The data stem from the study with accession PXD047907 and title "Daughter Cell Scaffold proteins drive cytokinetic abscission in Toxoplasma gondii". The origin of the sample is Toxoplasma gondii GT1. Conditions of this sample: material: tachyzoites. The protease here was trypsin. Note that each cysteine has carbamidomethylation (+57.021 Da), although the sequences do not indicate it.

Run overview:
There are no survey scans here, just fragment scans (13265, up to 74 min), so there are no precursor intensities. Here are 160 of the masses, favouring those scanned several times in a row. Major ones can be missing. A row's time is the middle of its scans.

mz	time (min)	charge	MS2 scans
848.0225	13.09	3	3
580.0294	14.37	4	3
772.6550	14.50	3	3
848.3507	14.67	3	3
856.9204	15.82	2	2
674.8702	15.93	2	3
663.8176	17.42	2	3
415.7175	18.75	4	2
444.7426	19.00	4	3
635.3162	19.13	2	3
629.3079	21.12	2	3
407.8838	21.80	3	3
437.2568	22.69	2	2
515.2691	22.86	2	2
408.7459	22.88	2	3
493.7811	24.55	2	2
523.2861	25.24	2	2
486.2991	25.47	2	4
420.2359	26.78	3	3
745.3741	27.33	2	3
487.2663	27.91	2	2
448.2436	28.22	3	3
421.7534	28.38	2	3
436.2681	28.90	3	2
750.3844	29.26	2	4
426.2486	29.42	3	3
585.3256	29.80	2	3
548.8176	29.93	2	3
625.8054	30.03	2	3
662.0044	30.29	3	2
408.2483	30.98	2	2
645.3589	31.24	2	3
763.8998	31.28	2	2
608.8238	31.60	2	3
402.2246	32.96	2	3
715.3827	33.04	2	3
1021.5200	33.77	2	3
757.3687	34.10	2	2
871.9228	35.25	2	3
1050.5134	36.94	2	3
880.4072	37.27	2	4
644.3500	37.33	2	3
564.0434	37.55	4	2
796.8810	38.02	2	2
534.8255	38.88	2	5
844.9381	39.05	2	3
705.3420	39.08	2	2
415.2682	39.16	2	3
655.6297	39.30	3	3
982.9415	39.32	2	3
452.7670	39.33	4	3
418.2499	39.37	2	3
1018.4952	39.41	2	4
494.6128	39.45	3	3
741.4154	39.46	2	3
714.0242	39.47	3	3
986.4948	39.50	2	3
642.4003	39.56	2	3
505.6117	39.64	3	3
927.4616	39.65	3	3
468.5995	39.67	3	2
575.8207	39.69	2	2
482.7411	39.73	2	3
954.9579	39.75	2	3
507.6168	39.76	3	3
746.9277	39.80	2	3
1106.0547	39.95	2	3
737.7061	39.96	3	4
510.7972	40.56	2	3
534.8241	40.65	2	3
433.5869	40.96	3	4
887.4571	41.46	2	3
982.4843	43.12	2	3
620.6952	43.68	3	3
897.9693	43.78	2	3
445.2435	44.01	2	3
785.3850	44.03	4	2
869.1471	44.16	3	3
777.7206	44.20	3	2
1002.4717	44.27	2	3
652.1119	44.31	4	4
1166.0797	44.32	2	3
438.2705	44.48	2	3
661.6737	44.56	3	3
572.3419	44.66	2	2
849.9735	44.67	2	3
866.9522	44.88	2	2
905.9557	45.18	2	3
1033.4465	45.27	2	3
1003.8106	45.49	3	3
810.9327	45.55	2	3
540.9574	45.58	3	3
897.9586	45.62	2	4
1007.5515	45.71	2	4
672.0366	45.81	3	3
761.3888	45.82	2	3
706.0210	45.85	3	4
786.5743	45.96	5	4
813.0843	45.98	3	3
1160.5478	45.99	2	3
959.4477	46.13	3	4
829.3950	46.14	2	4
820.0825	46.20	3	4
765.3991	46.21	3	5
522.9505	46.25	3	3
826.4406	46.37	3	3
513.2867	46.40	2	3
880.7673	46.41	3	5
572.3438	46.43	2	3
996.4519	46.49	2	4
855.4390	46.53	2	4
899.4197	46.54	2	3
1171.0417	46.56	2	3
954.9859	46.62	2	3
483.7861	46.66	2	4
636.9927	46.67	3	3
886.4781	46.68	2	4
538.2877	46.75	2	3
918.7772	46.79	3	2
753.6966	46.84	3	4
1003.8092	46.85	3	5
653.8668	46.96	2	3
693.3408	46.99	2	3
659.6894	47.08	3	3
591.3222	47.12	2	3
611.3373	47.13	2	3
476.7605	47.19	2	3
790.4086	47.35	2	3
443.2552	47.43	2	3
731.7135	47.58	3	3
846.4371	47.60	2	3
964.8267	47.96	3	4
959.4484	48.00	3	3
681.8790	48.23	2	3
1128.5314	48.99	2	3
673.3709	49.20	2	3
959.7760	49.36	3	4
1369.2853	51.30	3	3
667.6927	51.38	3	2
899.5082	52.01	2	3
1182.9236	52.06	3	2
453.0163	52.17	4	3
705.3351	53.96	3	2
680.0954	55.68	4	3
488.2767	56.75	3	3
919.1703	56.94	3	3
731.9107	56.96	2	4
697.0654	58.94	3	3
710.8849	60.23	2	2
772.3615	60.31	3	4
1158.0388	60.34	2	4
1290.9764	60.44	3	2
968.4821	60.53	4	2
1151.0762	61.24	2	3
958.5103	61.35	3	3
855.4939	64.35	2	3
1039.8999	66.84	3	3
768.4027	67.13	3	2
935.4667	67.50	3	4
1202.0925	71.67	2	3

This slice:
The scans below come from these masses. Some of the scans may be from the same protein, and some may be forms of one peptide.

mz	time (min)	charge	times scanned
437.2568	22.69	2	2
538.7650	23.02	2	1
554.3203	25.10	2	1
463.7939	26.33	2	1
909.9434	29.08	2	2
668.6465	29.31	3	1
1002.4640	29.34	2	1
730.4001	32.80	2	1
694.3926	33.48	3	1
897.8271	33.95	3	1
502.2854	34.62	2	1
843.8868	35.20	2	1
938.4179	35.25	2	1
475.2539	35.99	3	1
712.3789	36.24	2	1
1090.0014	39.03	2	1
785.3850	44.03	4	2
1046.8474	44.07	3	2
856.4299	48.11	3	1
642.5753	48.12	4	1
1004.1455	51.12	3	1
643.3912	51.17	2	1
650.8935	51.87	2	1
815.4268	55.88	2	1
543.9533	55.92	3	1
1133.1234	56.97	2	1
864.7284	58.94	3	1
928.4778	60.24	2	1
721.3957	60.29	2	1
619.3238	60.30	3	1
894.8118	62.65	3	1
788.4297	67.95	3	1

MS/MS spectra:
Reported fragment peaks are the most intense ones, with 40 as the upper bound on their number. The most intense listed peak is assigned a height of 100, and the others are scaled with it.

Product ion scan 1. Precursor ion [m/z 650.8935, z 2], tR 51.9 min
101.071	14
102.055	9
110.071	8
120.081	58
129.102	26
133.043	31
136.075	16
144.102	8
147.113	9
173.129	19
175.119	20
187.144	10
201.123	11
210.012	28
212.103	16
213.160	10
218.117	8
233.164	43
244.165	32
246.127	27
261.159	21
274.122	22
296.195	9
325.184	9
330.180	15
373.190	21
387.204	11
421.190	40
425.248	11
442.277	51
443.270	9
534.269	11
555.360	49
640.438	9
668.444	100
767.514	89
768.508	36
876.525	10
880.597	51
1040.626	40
Proposed sequence: FLCLVLLPAVR
Reliability: almost certain
Assigned peaks:
668.44  y6
767.51  y7
120.08  imm(F)
442.28  y4
880.60  y8
555.36  y5
233.16  a2
1040.63  y9
421.19  b3
133.04  imm(C(cam))
246.13  internal LC-CO
274.12  internal LC
261.16  b2
373.19  internal CLV
175.12  y1
534.27  b4
425.25  y4-NH3
387.20  internal LCL
213.16  internal LV

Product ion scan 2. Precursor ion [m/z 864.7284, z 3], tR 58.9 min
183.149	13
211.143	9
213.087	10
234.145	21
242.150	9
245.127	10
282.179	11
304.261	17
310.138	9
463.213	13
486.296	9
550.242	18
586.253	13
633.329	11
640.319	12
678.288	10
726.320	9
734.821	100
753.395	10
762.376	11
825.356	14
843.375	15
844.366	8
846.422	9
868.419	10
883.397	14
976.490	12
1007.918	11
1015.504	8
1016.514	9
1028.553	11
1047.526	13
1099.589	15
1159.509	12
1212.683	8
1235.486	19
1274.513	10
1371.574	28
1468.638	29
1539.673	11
Proposed sequence: ATYQTMFPIAPPDFEFWSGGDSK
Reliability: highly likely
Assigned peaks:
734.82  y13++
1468.64  y13
1371.57  y12
234.15  y2
550.24  y6
843.38  b7
825.36  b7-H2O
883.40  y8
183.15  internal PI-CO
463.21  y5
586.25  internal PPDFE
1159.51  y10
282.18  internal PIA
1539.67  y14
1274.51  y11
213.09  internal PD
678.29  b6-H2O
245.13  internal FP
211.14  internal PI
310.14  internal PPD
726.32  y13-NH3++

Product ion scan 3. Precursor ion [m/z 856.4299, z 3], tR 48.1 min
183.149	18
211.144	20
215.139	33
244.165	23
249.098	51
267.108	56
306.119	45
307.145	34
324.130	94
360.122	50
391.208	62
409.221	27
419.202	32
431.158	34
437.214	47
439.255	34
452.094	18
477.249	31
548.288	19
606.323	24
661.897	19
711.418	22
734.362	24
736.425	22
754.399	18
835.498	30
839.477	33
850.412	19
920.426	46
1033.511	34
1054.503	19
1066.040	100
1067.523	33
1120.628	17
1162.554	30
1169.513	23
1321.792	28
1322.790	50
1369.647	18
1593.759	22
Proposed sequence: EHGIPLLDVTDSKELGEWAGLCK
Reliability: almost certain
Assigned peaks:
1066.04  y19++
324.13  b3
267.11  b2
249.10  b2-H2O
437.21  b4
920.43  y8
306.12  b3-H2O
439.26  internal PLLD
307.15  y2
1033.51  y9
419.20  b4-H2O
477.25  y4
1162.55  y10
409.22  a4
734.36  y6
1593.76  y14
211.14  internal IP
548.29  y5
183.15  internal IP-CO

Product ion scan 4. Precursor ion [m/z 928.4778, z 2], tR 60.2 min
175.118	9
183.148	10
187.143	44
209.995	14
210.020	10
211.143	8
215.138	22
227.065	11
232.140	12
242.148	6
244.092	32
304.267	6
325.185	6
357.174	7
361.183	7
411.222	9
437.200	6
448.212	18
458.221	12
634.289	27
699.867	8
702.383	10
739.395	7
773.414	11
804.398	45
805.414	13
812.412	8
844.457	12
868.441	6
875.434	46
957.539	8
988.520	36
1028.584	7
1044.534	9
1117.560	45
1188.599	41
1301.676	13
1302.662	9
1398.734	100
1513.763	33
Proposed sequence: TLQDPLAELAGLWSEGR
Reliability: almost certain
Assigned peaks:
1398.73  y13
875.43  y8
1117.56  y10
804.40  y7
187.14  a2
1188.60  y11
988.52  y9
1513.76  y14
244.09  internal QD
634.29  y5
215.14  b2
448.21  y4
1301.68  y12
232.14  y2
458.22  b4
183.15  internal PL-CO
411.22  internal PLAE
175.12  y1
211.14  internal PL
699.87  y13++
812.41  y15-H2O++
357.17  internal LQD
739.40  b7
361.18  y3
325.19  b3-H2O
242.15  internal LQ
868.44  b8

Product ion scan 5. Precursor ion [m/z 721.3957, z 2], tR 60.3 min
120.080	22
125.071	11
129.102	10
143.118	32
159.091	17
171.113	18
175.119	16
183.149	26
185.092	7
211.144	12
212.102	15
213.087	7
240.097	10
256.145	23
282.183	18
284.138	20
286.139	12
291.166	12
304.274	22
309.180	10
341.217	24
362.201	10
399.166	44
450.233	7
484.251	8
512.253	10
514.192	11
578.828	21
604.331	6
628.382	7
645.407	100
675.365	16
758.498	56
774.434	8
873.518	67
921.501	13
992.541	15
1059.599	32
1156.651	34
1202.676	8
Proposed sequence: GLDPWDLPFLLR
Reliability: almost certain
Assigned peaks:
645.41  y5
873.52  y7
758.50  y6
399.17  internal DPW
1156.65  y9
143.12  a2
1059.60  y8
183.15  internal LP-CO
256.15  internal PW-CO
120.08  imm(F)
578.83  y9++
284.14  internal PW
171.11  b2
159.09  imm(W)
175.12  y1
286.14  b3
211.14  internal LP
514.19  internal DPWD
512.25  internal LDPW
213.09  internal DP
628.38  y5-NH3
185.09  internal DP-CO

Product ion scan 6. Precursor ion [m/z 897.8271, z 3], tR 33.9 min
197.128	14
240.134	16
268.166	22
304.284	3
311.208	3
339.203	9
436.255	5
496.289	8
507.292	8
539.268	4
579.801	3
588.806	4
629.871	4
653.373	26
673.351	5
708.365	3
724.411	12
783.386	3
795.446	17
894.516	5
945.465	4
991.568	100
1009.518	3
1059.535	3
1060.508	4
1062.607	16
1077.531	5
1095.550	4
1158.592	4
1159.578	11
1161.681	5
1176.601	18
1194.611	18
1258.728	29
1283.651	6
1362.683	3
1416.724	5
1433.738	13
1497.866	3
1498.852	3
Proposed sequence: QVEVVHTNTSVPAAPVAPVAAPAAAAPR
Reliability: highly likely
Assigned peaks:
991.57  y11
1258.73  y14
653.37  y7
268.17  internal VPA
1194.61  b11
1176.60  b11-H2O
795.45  y9
1062.61  y12
240.13  internal PAA
197.13  internal VP
1433.74  b14
724.41  y8
339.20  internal VPAA
496.29  y11++
507.29  internal PAAPVA
1416.72  b14-NH3
1161.68  y13
436.26  internal PAAPV
1077.53  b10-H2O
894.52  y10
539.27  b10-H2O++
629.87  y14++
1095.55  b10
588.81  b11-H2O++
1497.87  y17
708.37  b14-H2O++

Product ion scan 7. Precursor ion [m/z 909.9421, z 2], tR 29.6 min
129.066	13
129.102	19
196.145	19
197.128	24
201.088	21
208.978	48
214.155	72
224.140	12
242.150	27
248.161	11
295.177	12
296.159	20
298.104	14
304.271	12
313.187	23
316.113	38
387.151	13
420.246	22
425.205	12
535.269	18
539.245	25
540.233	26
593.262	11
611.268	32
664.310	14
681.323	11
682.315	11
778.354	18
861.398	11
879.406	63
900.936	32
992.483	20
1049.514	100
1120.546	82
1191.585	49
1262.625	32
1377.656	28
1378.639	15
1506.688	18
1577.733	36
Proposed sequence: QIAEDAAAGITNEDTATK
Reliability: almost certain
Assigned peaks:
1049.51  y10
1120.55  y11
214.16  a2
879.41  y8
1191.59  y12
316.11  internal AED
1577.73  y16
611.27  b6-NH3
900.94  p-H2O++
1262.63  y13
1377.66  y14
242.15  b2
540.23  b5-NH3
539.25  b5-H2O
313.19  b3
420.25  y4
201.09  internal AE
992.48  y9
296.16  b3-NH3
129.10  y1-H2O
1506.69  y15
535.27  y5
778.35  y7
298.10  internal AED-H2O
664.31  y6
129.07  internal AG
387.15  internal AEDA
425.21  b4-NH3
295.18  b3-H2O
224.14  b2-H2O
248.16  y2
861.40  y8-H2O
682.32  b7-NH3
681.32  b7-H2O

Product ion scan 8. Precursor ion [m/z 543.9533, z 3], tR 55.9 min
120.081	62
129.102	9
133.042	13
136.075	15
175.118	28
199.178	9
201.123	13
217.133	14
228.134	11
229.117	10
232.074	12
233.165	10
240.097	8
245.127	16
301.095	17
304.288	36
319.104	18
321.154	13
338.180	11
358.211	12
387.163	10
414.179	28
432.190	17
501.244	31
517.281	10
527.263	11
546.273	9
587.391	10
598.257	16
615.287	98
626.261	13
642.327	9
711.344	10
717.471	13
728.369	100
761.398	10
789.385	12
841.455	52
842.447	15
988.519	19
Proposed sequence: CASLLPFLLNYYR
Reliability: almost certain
Assigned peaks:
728.37  y5
615.29  y4
120.08  imm(F)
841.46  y6
501.24  y3
414.18  b4-H2O
175.12  y1
988.52  y7
319.10  b3
432.19  b4
301.10  b3-H2O
598.26  y4-NH3
245.13  internal PF
136.08  imm(Y)
217.13  internal PF-CO
201.12  internal SL
133.04  a1
321.15  y2-NH3
358.21  internal LPF
789.39  b7
232.07  b2
527.26  b5-H2O
338.18  y2
228.13  internal LN
761.40  a7
711.34  y5-NH3
642.33  b6

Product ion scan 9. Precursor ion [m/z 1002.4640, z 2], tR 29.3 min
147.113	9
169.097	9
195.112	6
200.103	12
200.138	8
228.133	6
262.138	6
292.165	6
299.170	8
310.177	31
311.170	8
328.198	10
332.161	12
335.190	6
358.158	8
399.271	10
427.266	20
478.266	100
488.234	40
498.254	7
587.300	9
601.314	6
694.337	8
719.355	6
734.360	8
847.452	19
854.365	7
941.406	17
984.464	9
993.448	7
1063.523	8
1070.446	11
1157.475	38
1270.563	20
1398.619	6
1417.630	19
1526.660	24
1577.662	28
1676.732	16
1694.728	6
Proposed sequence: KAQVCFLSESCSEPAYK
Reliability: almost certain
Assigned peaks:
478.27  y4
1157.48  y10
310.18  y2
1577.66  y13
1526.66  b13
427.27  b4
1270.56  y11
1417.63  y12
847.45  b7
941.41  y8
1676.73  y14
332.16  internal PAY
200.10  internal AQ
1070.45  y9
399.27  a4
328.20  b3
169.10  internal PA
147.11  y1
587.30  b5
311.17  b3-NH3
1063.52  b9
734.36  b6
200.14  b2
694.34  y6
299.17  internal AQV
854.37  y7
292.17  y2-H2O
228.13  internal QV

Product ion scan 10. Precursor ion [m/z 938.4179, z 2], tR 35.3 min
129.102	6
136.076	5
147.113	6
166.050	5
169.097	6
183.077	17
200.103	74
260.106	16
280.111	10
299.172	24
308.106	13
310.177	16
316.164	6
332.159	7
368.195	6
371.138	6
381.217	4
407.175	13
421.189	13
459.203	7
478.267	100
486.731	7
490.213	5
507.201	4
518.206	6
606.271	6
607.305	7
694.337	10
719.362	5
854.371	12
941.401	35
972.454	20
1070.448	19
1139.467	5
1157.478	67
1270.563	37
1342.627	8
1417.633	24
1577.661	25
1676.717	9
Against scan 9, this peptide measures about 128.09 Da lighter. The peaks in common include that scan's y7, y8, y9, y10, y11, y12, y13 and y14. Shifted by that mass: scan 9's b3 to 200.10 (b2 here), b4 to 299.17 (b3 here), b5 to 459.20 (b4 here), b6 to 606.27 (b5 here), b7 to 719.36 (b6 here).
Proposed sequence: AQVCFLSESCSEPAYK
Reliability: almost certain
Assigned peaks:
478.27  y4
200.10  b2
1157.48  y10
1270.56  y11
941.40  y8
1577.66  y13
299.17  b3
1417.63  y12
1070.45  y9
183.08  b2-NH3
310.18  y2
260.11  internal VC
421.19  internal CFL
407.18  internal VCF
308.11  internal CF
854.37  y7
694.34  y6
280.11  internal CF-CO
1676.72  y14
607.31  y5
459.20  b4
332.16  internal PAY
169.10  internal PA
129.10  y1-H2O
606.27  b5
147.11  y1
1139.47  y10-H2O
719.36  b6
136.08  imm(Y)
381.22  y3

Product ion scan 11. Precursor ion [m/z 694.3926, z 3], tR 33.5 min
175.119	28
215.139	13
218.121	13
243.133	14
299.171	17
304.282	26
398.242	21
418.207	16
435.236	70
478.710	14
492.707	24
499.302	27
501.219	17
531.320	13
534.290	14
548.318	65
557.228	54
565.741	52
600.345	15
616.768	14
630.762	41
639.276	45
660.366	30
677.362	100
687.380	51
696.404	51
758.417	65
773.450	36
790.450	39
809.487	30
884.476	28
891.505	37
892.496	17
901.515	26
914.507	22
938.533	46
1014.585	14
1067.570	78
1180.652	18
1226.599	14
Proposed sequence: RPLTVELEELQLEQQKK
Reliability: almost certain
Assigned peaks:
1067.57  b9
696.40  b6
938.53  b8
773.45  y6
809.49  b7
660.37  y5
884.48  y7-NH3
175.12  b3-H2O++
901.52  y7
914.51  y15++
1180.65  b10
501.22  internal ELEE
1014.59  y8
534.29  b9++
531.32  y4

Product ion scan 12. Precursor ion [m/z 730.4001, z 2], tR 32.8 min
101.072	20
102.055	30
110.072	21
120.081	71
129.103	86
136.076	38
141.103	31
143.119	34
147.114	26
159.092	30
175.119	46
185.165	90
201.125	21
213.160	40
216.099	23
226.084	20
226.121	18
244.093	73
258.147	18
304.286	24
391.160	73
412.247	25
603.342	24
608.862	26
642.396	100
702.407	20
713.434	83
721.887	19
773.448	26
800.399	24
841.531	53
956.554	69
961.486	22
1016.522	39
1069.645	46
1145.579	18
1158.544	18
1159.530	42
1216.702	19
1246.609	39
Proposed sequence: NEFLDKAPVLASR
Reliability: almost certain
Assigned peaks:
642.40  y6
185.17  internal VL-CO
713.43  y7
244.09  b2
391.16  b3
120.08  imm(F)
956.55  y9
841.53  y8
1069.65  y10
175.12  y1
213.16  internal VL
102.06  imm(E)
608.86  y11++
800.40  b7-H2O
216.10  a2
226.08  b2-H2O
721.89  p-NH3++
1216.70  y11

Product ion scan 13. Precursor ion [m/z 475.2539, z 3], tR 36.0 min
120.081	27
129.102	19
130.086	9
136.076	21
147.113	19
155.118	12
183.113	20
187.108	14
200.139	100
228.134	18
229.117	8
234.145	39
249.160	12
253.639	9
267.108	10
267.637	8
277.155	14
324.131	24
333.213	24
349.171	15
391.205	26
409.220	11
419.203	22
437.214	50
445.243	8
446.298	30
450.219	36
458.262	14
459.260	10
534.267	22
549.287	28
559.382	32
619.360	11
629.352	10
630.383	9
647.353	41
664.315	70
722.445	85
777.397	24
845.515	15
Compared with scan 3, the neutral mass is about 1143.53 Da lighter. Shared peaks include that scan's b2, b3 and b4. Shifted by that mass: that scan's y14 to 450.22 (y4 here).
Proposed sequence: EHGIPLLDVTDSK
Reliability: almost certain
Assigned peaks:
664.32  y6
437.21  b4
647.35  b6
234.15  y2
450.22  y4
549.29  y5
777.40  y7
324.13  b3
534.27  b5
419.20  b4-H2O
147.11  y1
129.10  y1-H2O
349.17  y3
409.22  a4
619.36  a6
267.11  b2
130.09  y1-NH3
229.12  internal LD
267.64  b5++

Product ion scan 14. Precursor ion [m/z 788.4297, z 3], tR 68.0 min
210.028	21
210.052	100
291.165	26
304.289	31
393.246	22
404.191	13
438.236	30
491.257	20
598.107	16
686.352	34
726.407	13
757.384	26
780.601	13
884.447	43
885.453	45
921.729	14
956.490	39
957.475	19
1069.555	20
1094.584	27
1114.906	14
Proposed sequence: LPEQTLMAPLLSLAQATFFSGK
Reliability: highly likely
Assigned peaks:
885.45  y8
884.45  b8
956.49  y9
686.35  y6
438.24  y4
1094.58  b10
291.17  y3
757.38  y7
1069.56  y10

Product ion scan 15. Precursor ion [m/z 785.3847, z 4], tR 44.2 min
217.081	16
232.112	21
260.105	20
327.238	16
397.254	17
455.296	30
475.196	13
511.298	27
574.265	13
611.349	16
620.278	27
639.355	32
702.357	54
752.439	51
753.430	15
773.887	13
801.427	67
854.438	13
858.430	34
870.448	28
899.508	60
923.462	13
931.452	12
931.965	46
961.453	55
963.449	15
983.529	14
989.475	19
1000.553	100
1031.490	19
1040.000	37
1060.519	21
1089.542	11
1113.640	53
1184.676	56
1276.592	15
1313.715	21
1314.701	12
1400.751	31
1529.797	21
Proposed sequence: KVVGASCVCVTDFGEESEALTFLQNHIK
Reliability: almost certain
Assigned peaks:
1000.55  y8
801.43  b8
899.51  y7
1184.68  y10
961.45  b9
702.36  b7
1113.64  y9
752.44  y6
931.97  y16++
1040.00  y18++
858.43  y15++
639.36  y5
1400.75  y12
455.30  b5
511.30  y4
1313.72  y11
1060.52  b10
232.11  internal CV-CO
1529.80  y13
260.11  internal CV
989.48  y17++
1031.49  y18-NH3++
397.25  y3
327.24  b3
217.08  internal TD
1276.59  b12
983.53  y8-NH3
1089.54  y19++

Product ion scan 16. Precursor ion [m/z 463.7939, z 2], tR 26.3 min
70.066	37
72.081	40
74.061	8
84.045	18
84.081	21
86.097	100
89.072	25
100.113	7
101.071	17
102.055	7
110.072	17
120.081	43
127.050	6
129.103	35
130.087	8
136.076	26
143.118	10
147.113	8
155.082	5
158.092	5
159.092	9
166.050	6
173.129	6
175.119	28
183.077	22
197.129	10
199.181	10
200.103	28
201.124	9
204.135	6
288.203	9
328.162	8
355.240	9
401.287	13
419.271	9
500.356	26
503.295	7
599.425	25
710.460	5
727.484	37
Proposed sequence: AQQVVILR
Reliability: almost certain
Assigned peaks:
86.10  imm(L/I)
72.08  imm(V)
727.48  y6
200.10  b2
175.12  y1
500.36  y4
599.43  y5
183.08  b2-NH3
84.05  imm(Q-NH3)
101.07  imm(Q)
401.29  y3
288.20  y2
328.16  b3
158.09  y1-NH3
710.46  y6-NH3

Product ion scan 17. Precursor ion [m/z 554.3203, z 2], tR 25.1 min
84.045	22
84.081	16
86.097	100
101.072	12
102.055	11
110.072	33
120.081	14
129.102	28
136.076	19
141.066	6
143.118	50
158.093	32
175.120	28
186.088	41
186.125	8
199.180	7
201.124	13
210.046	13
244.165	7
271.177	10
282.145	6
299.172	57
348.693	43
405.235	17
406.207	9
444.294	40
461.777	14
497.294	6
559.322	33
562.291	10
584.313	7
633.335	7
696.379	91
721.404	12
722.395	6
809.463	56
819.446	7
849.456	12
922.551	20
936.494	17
Proposed sequence: NALIHDGLVR
Reliability: almost certain
Assigned peaks:
86.10  imm(L/I)
696.38  y6
299.17  b3
809.46  y7
348.69  y6++
186.09  b2
444.29  y4
559.32  y5
110.07  imm(H)
158.09  a2
175.12  y1
922.55  y8
405.24  y7++
461.78  y8++
271.18  a3
497.29  y9++
282.15  b3-NH3

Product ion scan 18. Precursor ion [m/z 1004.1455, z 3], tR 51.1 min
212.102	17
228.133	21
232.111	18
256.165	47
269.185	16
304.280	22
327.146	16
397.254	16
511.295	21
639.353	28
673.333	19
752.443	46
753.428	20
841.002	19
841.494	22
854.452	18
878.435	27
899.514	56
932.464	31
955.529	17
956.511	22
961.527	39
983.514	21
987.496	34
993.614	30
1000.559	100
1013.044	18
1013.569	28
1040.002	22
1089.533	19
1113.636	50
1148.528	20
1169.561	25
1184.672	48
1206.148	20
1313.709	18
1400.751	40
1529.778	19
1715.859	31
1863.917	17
Relative to scan 15, this peptide measures about 128.10 Da lighter. Recurring here: scan 15's y8, y9, y10, y11, y12, y13, y18++ and y19++. Shifted by that mass: scan 15's b8 to 673.33 (b7 here).
Proposed sequence: VVGASCVCVTDFGEESEALTFLQNHIK
Reliability: almost certain
Assigned peaks:
1000.56  y8
899.51  y7
1113.64  y9
1184.67  y10
256.17  b3
752.44  y6
1400.75  y12
1715.86  y15
639.35  y5
1169.56  y20++
1040.00  y18++
228.13  internal VGA
511.30  y4
983.51  y8-NH3
1148.53  b11
1529.78  y13
673.33  b7
1089.53  y19++
1313.71  y11
397.25  y3

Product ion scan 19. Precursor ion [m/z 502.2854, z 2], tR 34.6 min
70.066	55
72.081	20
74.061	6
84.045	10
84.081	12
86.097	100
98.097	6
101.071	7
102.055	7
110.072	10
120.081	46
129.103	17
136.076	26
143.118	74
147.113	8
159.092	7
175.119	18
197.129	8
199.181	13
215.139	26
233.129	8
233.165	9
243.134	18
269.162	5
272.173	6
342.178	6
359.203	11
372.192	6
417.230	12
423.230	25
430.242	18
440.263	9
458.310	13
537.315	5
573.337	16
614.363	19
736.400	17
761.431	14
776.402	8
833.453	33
Proposed sequence: ELFLAAPSR
Reliability: more likely than not
Assigned peaks:
86.10  imm(L/I)
70.07  imm(P)
120.08  imm(F)
215.14  a2
614.36  y6
243.13  b2
430.24  y4
175.12  y1
761.43  y7
359.20  y3
84.05  imm(E-H2O)
102.06  a1
372.19  b3-H2O
342.18  y3-NH3

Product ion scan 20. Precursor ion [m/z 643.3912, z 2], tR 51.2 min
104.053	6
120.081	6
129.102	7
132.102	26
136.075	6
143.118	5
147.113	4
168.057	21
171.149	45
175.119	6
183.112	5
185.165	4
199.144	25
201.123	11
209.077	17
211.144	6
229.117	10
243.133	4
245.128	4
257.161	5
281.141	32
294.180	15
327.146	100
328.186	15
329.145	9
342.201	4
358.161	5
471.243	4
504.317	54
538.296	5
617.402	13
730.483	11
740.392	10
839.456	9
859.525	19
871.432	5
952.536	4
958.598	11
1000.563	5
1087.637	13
Proposed sequence: VVEVELLPIFK
Reliability: almost certain
Assigned peaks:
504.32  y4
171.15  a2
199.14  b2
859.53  y7
294.18  y2
328.19  b3
1087.64  y9
617.40  y5
958.60  y8
730.48  y6
201.12  internal VE-CO
229.12  internal VE
129.10  y1-H2O
120.08  imm(F)
211.14  internal LP
358.16  internal EVE
243.13  internal EL
471.24  internal EVEL
147.11  y1
342.20  internal VEL

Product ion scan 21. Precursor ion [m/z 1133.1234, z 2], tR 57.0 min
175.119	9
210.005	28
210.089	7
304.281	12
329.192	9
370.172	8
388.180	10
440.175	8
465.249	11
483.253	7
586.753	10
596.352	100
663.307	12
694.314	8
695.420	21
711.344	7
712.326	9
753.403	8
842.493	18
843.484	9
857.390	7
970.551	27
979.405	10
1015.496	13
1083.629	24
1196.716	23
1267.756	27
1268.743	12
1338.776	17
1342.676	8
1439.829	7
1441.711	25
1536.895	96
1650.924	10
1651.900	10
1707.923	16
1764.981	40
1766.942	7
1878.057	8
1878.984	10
Proposed sequence: GSTAALGGNPTAALLQFVPGLGPR
Reliability: almost certain
Assigned peaks:
596.35  y6
1536.90  y15
1764.98  y18
970.55  y9
1267.76  y12
1083.63  y10
1196.72  y11
695.42  y7
842.49  y8
1338.78  y13
1707.92  y17
1651.90  b18-H2O
1650.92  y16
388.18  b5
175.12  y1
329.19  y3
712.33  b9-NH3
370.17  b5-H2O
1878.06  y19
483.25  b6-H2O
1439.83  y14
1766.94  b19
711.34  b9-H2O

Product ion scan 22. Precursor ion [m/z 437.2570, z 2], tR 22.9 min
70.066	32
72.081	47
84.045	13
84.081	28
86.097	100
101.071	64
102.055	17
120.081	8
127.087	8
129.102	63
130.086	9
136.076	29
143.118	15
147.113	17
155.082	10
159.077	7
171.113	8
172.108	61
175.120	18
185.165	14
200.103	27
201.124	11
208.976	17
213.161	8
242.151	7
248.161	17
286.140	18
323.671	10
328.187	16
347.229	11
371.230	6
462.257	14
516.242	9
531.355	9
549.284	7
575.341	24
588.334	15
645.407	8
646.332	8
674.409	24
Proposed sequence: QAVLRMR
Reliability: about even
Assigned peaks:
86.10  imm(L/I)
101.07  a1
172.11  a2
72.08  imm(V)
200.10  b2
674.41  y5
575.34  y4
175.12  y1
143.12  internal AV-CO
462.26  y3
84.05  imm(Q-NH3)
171.11  internal AV

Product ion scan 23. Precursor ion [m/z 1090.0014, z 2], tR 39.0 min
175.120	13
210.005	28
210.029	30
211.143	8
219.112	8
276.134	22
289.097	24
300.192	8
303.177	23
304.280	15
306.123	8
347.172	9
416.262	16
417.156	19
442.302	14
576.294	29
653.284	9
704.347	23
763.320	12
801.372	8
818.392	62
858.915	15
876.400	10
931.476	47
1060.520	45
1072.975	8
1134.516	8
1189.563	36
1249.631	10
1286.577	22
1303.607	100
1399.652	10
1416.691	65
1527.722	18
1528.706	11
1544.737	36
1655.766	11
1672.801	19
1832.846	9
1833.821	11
Proposed sequence: AFGACQQLNEELNQCIQR
Reliability: almost certain
Assigned peaks:
1303.61  y10
1416.69  y11
818.39  y6
931.48  y7
1060.52  y8
1189.56  y9
1544.74  y12
576.29  y4
289.10  internal CQ
303.18  y2
704.35  y5
276.13  b3
1286.58  y10-NH3
417.16  internal CQQ
1672.80  y13
1527.72  y12-NH3
416.26  y3
175.12  y1
763.32  b7
1655.77  y13-NH3
1399.65  y11-NH3
876.40  b8
1832.85  y14
347.17  b4
219.11  b2
801.37  y6-NH3

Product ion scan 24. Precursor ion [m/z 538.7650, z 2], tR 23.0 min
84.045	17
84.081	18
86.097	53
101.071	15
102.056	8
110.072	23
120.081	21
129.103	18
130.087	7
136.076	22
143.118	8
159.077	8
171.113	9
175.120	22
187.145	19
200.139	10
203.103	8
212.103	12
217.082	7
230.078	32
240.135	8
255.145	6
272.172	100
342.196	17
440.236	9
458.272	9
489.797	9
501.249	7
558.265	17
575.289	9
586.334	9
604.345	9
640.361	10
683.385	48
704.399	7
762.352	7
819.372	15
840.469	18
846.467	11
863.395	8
Proposed sequence: GTVGGFGGGDPR
Reliability: highly likely
Assigned peaks:
272.17  y2
230.08  internal GGD
175.12  y1
120.08  imm(F)
558.27  y6
819.37  y9
240.14  b3-H2O
159.08  b2
762.35  y8
501.25  y5
255.15  y2-NH3

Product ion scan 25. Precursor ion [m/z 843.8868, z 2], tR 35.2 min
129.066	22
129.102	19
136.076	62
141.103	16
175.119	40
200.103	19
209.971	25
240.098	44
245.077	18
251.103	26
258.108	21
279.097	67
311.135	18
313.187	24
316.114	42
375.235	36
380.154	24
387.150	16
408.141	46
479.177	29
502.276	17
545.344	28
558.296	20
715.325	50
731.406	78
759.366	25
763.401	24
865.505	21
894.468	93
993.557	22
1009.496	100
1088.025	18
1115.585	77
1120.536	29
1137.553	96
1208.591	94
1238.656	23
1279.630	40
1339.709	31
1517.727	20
Proposed sequence: YDEAAQDYGEAVSLR
Reliability: almost certain
Assigned peaks:
1009.50  y9
1137.55  y10
1208.59  y11
894.47  y8
731.41  y7
279.10  b2
136.08  imm(Y)
408.14  b3
240.10  internal GEA-H2O
316.11  internal DEA
1279.63  y12
175.12  y1
375.24  y3
479.18  b4
1120.54  y10-NH3
545.34  y5
251.10  a2
258.11  internal GEA
200.10  internal AQ
245.08  internal DE
387.15  internal DEAA

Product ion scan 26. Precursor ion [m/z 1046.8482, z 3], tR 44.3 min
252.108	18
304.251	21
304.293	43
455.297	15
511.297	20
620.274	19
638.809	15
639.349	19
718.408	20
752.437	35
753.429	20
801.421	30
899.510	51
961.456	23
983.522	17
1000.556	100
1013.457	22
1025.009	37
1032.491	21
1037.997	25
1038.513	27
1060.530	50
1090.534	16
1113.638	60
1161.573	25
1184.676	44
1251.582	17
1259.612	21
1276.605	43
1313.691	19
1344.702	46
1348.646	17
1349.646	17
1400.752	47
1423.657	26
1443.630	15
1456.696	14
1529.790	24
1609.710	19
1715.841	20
The same neutral mass as scan 15, in a different charge state and at about the same time. Recurring here: that scan's y5, y6, y7, y8, y9, y10, y12 and y13.
Proposed sequence: KVVGASCVCVTDFGEESEALTFLQNHIK
Reliability: almost certain
Assigned peaks:
1000.56  y8
1113.64  y9
899.51  y7
1060.53  b10
1400.75  y12
1184.68  y10
1276.61  b12
752.44  y6
801.42  b8
1423.66  b13
1161.57  b11
1529.79  y13
961.46  b9
1013.46  b19++
1715.84  y15
511.30  y4
639.35  y5
1609.71  b15
252.11  internal NH
983.52  y8-NH3
455.30  b5
638.81  b12++

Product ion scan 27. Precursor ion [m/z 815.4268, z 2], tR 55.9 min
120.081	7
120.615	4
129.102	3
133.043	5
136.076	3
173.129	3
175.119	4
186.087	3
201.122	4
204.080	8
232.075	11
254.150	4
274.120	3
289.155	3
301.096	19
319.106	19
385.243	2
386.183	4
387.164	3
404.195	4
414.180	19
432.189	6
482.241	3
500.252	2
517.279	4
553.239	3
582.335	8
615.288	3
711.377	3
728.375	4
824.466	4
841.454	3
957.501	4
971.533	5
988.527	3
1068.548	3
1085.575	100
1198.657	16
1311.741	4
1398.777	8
The same neutral mass as scan 8, at another charge and at about the same time. The peaks in common include scan 8's b2, b3, b4, y1, y4, y5, y6 and y7.
Proposed sequence: CASLLPFLLNYYR
Reliability: almost certain
Assigned peaks:
1085.58  y8
301.10  b3-H2O
414.18  b4-H2O
319.11  b3
1198.66  y9
232.08  b2
204.08  a2
1398.78  y11
120.08  imm(F)
432.19  b4
133.04  a1
404.20  a4
728.38  y5
1311.74  y10
175.12  y1
201.12  internal SL
841.45  y6
1068.55  y8-NH3
173.13  internal SL-CO
615.29  y4
988.53  y7
136.08  imm(Y)
385.24  internal ASLL

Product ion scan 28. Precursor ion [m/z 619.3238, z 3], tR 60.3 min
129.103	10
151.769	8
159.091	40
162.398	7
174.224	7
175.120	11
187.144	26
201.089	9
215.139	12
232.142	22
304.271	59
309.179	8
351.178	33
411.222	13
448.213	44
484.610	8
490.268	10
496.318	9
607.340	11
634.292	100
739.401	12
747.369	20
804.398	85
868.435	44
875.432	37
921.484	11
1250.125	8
Same neutral mass as scan 4, at another charge and at about the same time. Recurring here: that scan's b7, b8, y1, y2, y4, y5, y7 and y8.
Proposed sequence: TLQDPLAELAGLWSEGR
Reliability: almost certain
Assigned peaks:
634.29  y5
804.40  y7
448.21  y4
868.44  b8
159.09  imm(W)
875.43  y8
187.14  a2
232.14  y2
747.37  y6
411.22  internal PLAE
215.14  b2
739.40  b7
175.12  y1

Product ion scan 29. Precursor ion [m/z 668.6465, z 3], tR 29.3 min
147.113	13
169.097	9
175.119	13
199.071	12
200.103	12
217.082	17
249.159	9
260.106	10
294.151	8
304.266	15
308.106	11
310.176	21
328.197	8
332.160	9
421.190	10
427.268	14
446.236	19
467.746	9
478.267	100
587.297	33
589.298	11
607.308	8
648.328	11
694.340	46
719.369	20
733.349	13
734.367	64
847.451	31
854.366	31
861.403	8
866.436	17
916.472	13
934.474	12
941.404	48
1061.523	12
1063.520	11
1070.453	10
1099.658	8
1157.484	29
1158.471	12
The same neutral mass as scan 9, in a different charge state and at about the same time. Shared peaks include that scan's y1, y2, y4, y6, y7, y8, y9 and y10.
Proposed sequence: KAQVCFLSESCSEPAYK
Reliability: almost certain
Assigned peaks:
478.27  y4
734.37  b6
941.40  y8
694.34  y6
587.30  b5
847.45  b7
854.37  y7
1157.48  y10
310.18  y2
217.08  internal SE
427.27  b4
147.11  y1
916.47  b8-H2O
934.47  b8
200.10  internal AQ
199.07  internal SE-H2O
308.11  internal CF
589.30  y5-H2O
1063.52  b9
260.11  internal VC
1070.45  y9
421.19  internal CFL
169.10  internal PA
467.75  b8++
332.16  internal PAY
328.20  b3
607.31  y5
294.15  b5++

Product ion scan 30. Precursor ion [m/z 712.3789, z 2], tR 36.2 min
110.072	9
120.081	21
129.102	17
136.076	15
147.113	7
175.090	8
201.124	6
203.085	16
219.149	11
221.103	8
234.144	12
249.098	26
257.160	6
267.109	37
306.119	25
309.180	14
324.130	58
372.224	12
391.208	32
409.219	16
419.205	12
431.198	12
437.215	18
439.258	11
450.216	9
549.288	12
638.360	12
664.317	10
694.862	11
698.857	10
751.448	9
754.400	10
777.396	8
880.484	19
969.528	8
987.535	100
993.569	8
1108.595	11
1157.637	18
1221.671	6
The same neutral mass as scan 13, in a different charge state and at about the same time. The peaks in common include scan 13's b3, b4, y1, y2, y4, y5, y6 and y7.
Proposed sequence: EHGIPLLDVTDSK
Reliability: almost certain
Assigned peaks:
987.54  y9
324.13  b3
267.11  b2
249.10  b2-H2O
306.12  b3-H2O
1157.64  y11
437.22  b4
129.10  y1-H2O
409.22  a4
234.14  y2
419.21  b4-H2O
549.29  y5
439.26  internal PLLD
664.32  y6
450.22  y4
110.07  imm(H)
777.40  y7
969.53  y9-H2O
147.11  y1
201.12  internal VT

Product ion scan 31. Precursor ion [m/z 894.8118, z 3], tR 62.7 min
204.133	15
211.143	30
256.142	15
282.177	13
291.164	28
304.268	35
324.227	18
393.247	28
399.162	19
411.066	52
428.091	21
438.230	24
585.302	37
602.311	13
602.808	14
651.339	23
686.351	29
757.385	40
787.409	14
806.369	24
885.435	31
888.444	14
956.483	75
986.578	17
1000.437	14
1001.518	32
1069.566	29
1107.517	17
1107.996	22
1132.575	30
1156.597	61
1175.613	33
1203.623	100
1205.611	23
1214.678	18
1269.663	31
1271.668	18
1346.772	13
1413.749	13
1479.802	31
Against scan 14, this peptide measures about 319.15 Da heavier. Recurring here: scan 14's y3, y4, y6, y7, y8, y9 and y10. Moved by the same mass: that scan's b10 to 1413.75 (b12 here).
Proposed sequence: YRLPEQTLMAPLLSLAQATFFSGK
Reliability: almost certain
Assigned peaks:
1203.62  b10
956.48  y9
1156.60  y11
757.39  y7
585.30  y5
1175.61  a10
885.44  y8
1269.66  y12
1479.80  y14
1132.58  b9
211.14  internal LP
1069.57  y10
686.35  y6
291.16  y3
438.23  y4
324.23  internal PLL
204.13  y2
602.81  b10++ 13C
787.41  b6
888.44  b7
602.31  b10++
1413.75  b12

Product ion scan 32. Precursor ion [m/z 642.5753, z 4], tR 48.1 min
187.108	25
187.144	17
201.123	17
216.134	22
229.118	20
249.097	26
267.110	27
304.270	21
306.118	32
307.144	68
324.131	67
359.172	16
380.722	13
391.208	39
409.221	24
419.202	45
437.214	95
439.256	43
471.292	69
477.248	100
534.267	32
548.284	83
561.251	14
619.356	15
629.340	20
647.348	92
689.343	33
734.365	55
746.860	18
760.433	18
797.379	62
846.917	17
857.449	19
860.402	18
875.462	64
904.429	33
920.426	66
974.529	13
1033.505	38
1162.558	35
The same neutral mass as scan 3, at another charge and at about the same time. Shared peaks include scan 3's b4, y2, y4, y5, y6, y8, y9 and y10.
Proposed sequence: EHGIPLLDVTDSKELGEWAGLCK
Reliability: almost certain
Assigned peaks:
477.25  y4
437.21  b4
647.35  b6
548.28  y5
307.14  y2
324.13  b3
920.43  y8
875.46  b8
797.38  y14++
734.37  y6
419.20  b4-H2O
439.26  internal PLLD
1033.51  y9
1162.56  y10
904.43  y16++
689.34  y12++
534.27  b5
306.12  b3-H2O
267.11  b2
249.10  b2-H2O
409.22  a4
216.13  internal SK
229.12  internal LD
629.34  b6-H2O
857.45  b8-H2O
746.86  y13++
760.43  b7
201.12  internal VT
846.92  y15++
359.17  y6-NH3++
619.36  a6
380.72  b7++
974.53  b9

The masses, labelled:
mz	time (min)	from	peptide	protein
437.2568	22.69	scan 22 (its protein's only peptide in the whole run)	QAVLRMR (only a guess)	Transmembrane protein (S7W489), if the peptide is right (rests on one peptide)
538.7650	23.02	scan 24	GTVGGFGGGDPR	Transcription elongation factor SPT6 (S7W102)
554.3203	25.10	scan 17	NALIHDGLVR	40S ribosomal protein S12 (A0A125YN62)
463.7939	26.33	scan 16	AQQVVILR	Transcription elongation factor SPT6 (S7W102)
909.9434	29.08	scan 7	QIAEDAAAGITNEDTATK	Tetratricopeptide repeat-containing protein (S7UYA2)
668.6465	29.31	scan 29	KAQVCFLSESCSEPAYK	40S ribosomal protein S12 (A0A125YN62)
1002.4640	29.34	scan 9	KAQVCFLSESCSEPAYK	40S ribosomal protein S12 (A0A125YN62)
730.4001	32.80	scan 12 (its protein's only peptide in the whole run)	NEFLDKAPVLASR	Apicomplexan specific protein (A0A125YJH9) (rests on one peptide)
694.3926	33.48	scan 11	RPLTVELEELQLEQQKK	Transcription elongation factor SPT6 (S7W102)
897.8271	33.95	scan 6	QVEVVHTNTSVPAAPVAPVAAPAAAAPR	CHCH domain-containing protein (A0A125YH05)
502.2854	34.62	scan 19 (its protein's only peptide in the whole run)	ELFLAAPSR (uncertain)	Histone arginine methyltransferase PRMT3 (S7UNH6), if the peptide is right (rests on one peptide)
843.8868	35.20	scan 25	YDEAAQDYGEAVSLR	Tetratricopeptide repeat-containing protein (S7UYA2)
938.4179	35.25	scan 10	AQVCFLSESCSEPAYK	40S ribosomal protein S12 (A0A125YN62)
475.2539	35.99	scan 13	EHGIPLLDVTDSK	40S ribosomal protein S12 (A0A125YN62)
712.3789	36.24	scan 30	EHGIPLLDVTDSK	40S ribosomal protein S12 (A0A125YN62)
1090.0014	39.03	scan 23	AFGACQQLNEELNQCIQR	CHCH domain-containing protein (A0A125YH05)
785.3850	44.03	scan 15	KVVGASCVCVTDFGEESEALTFLQNHIK	40S ribosomal protein S12 (A0A125YN62)
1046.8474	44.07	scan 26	KVVGASCVCVTDFGEESEALTFLQNHIK	40S ribosomal protein S12 (A0A125YN62)
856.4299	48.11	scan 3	EHGIPLLDVTDSKELGEWAGLCK	40S ribosomal protein S12 (A0A125YN62)
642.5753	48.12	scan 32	EHGIPLLDVTDSKELGEWAGLCK	40S ribosomal protein S12 (A0A125YN62)
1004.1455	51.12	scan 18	VVGASCVCVTDFGEESEALTFLQNHIK	40S ribosomal protein S12 (A0A125YN62)
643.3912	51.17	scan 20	VVEVELLPIFK	Transcription elongation factor SPT6 (S7W102)
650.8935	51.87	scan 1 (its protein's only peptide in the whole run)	FLCLVLLPAVR	Bystin protein (A0A125YTA5) (rests on one peptide)
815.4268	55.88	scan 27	CASLLPFLLNYYR	PDI family protein (A0A125YMM2)
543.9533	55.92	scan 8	CASLLPFLLNYYR	PDI family protein (A0A125YMM2)
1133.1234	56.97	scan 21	GSTAALGGNPTAALLQFVPGLGPR	Transcription elongation factor SPT6 (S7W102)
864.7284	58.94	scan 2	ATYQTMFPIAPPDFEFWSGGDSK	SAG-related sequence SRS25 (A0A125YZD2)
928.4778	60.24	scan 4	TLQDPLAELAGLWSEGR	Transcription elongation factor SPT6 (S7W102)
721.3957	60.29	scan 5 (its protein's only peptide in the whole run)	GLDPWDLPFLLR	Peptidase family M3 protein (S7WJM5) (rests on one peptide)
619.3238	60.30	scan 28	TLQDPLAELAGLWSEGR	Transcription elongation factor SPT6 (S7W102)
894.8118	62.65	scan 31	YRLPEQTLMAPLLSLAQATFFSGK	Tetratricopeptide repeat-containing protein (S7UYA2)
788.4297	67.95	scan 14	LPEQTLMAPLLSLAQATFFSGK	Tetratricopeptide repeat-containing protein (S7UYA2)

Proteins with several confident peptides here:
- Scans 3, 9, 10, 13, 15, 17, 18, 26, 29, 30 and 32: 7 peptides of 40S ribosomal protein S12 (TGGT1_205340, A0A125YN62). These scans cover residues 34-43, 56-72, 81-103 and 112-139 of its 142 residues.
- Scans 4, 11, 16, 20, 21, 24 and 28: 6 peptides of Transcription elongation factor SPT6 (TGGT1_308890, S7W102). These scans cover residues 1149-1160, 1839-1849, 1860-1867, 2192-2208, 2254-2277 and 2629-2645 of its 3132 residues.
- Scans 6 and 23: 2 peptides of CHCH domain-containing protein (TGGT1_213940, A0A125YH05). These scans cover residues 79-124 of its 149 residues.
- Scans 7, 14, 25 and 31: 4 peptides of Tetratricopeptide repeat-containing protein (TGGT1_262100, S7UYA2). These scans cover residues 266-280, 283-306 and 357-374 of its 489 residues.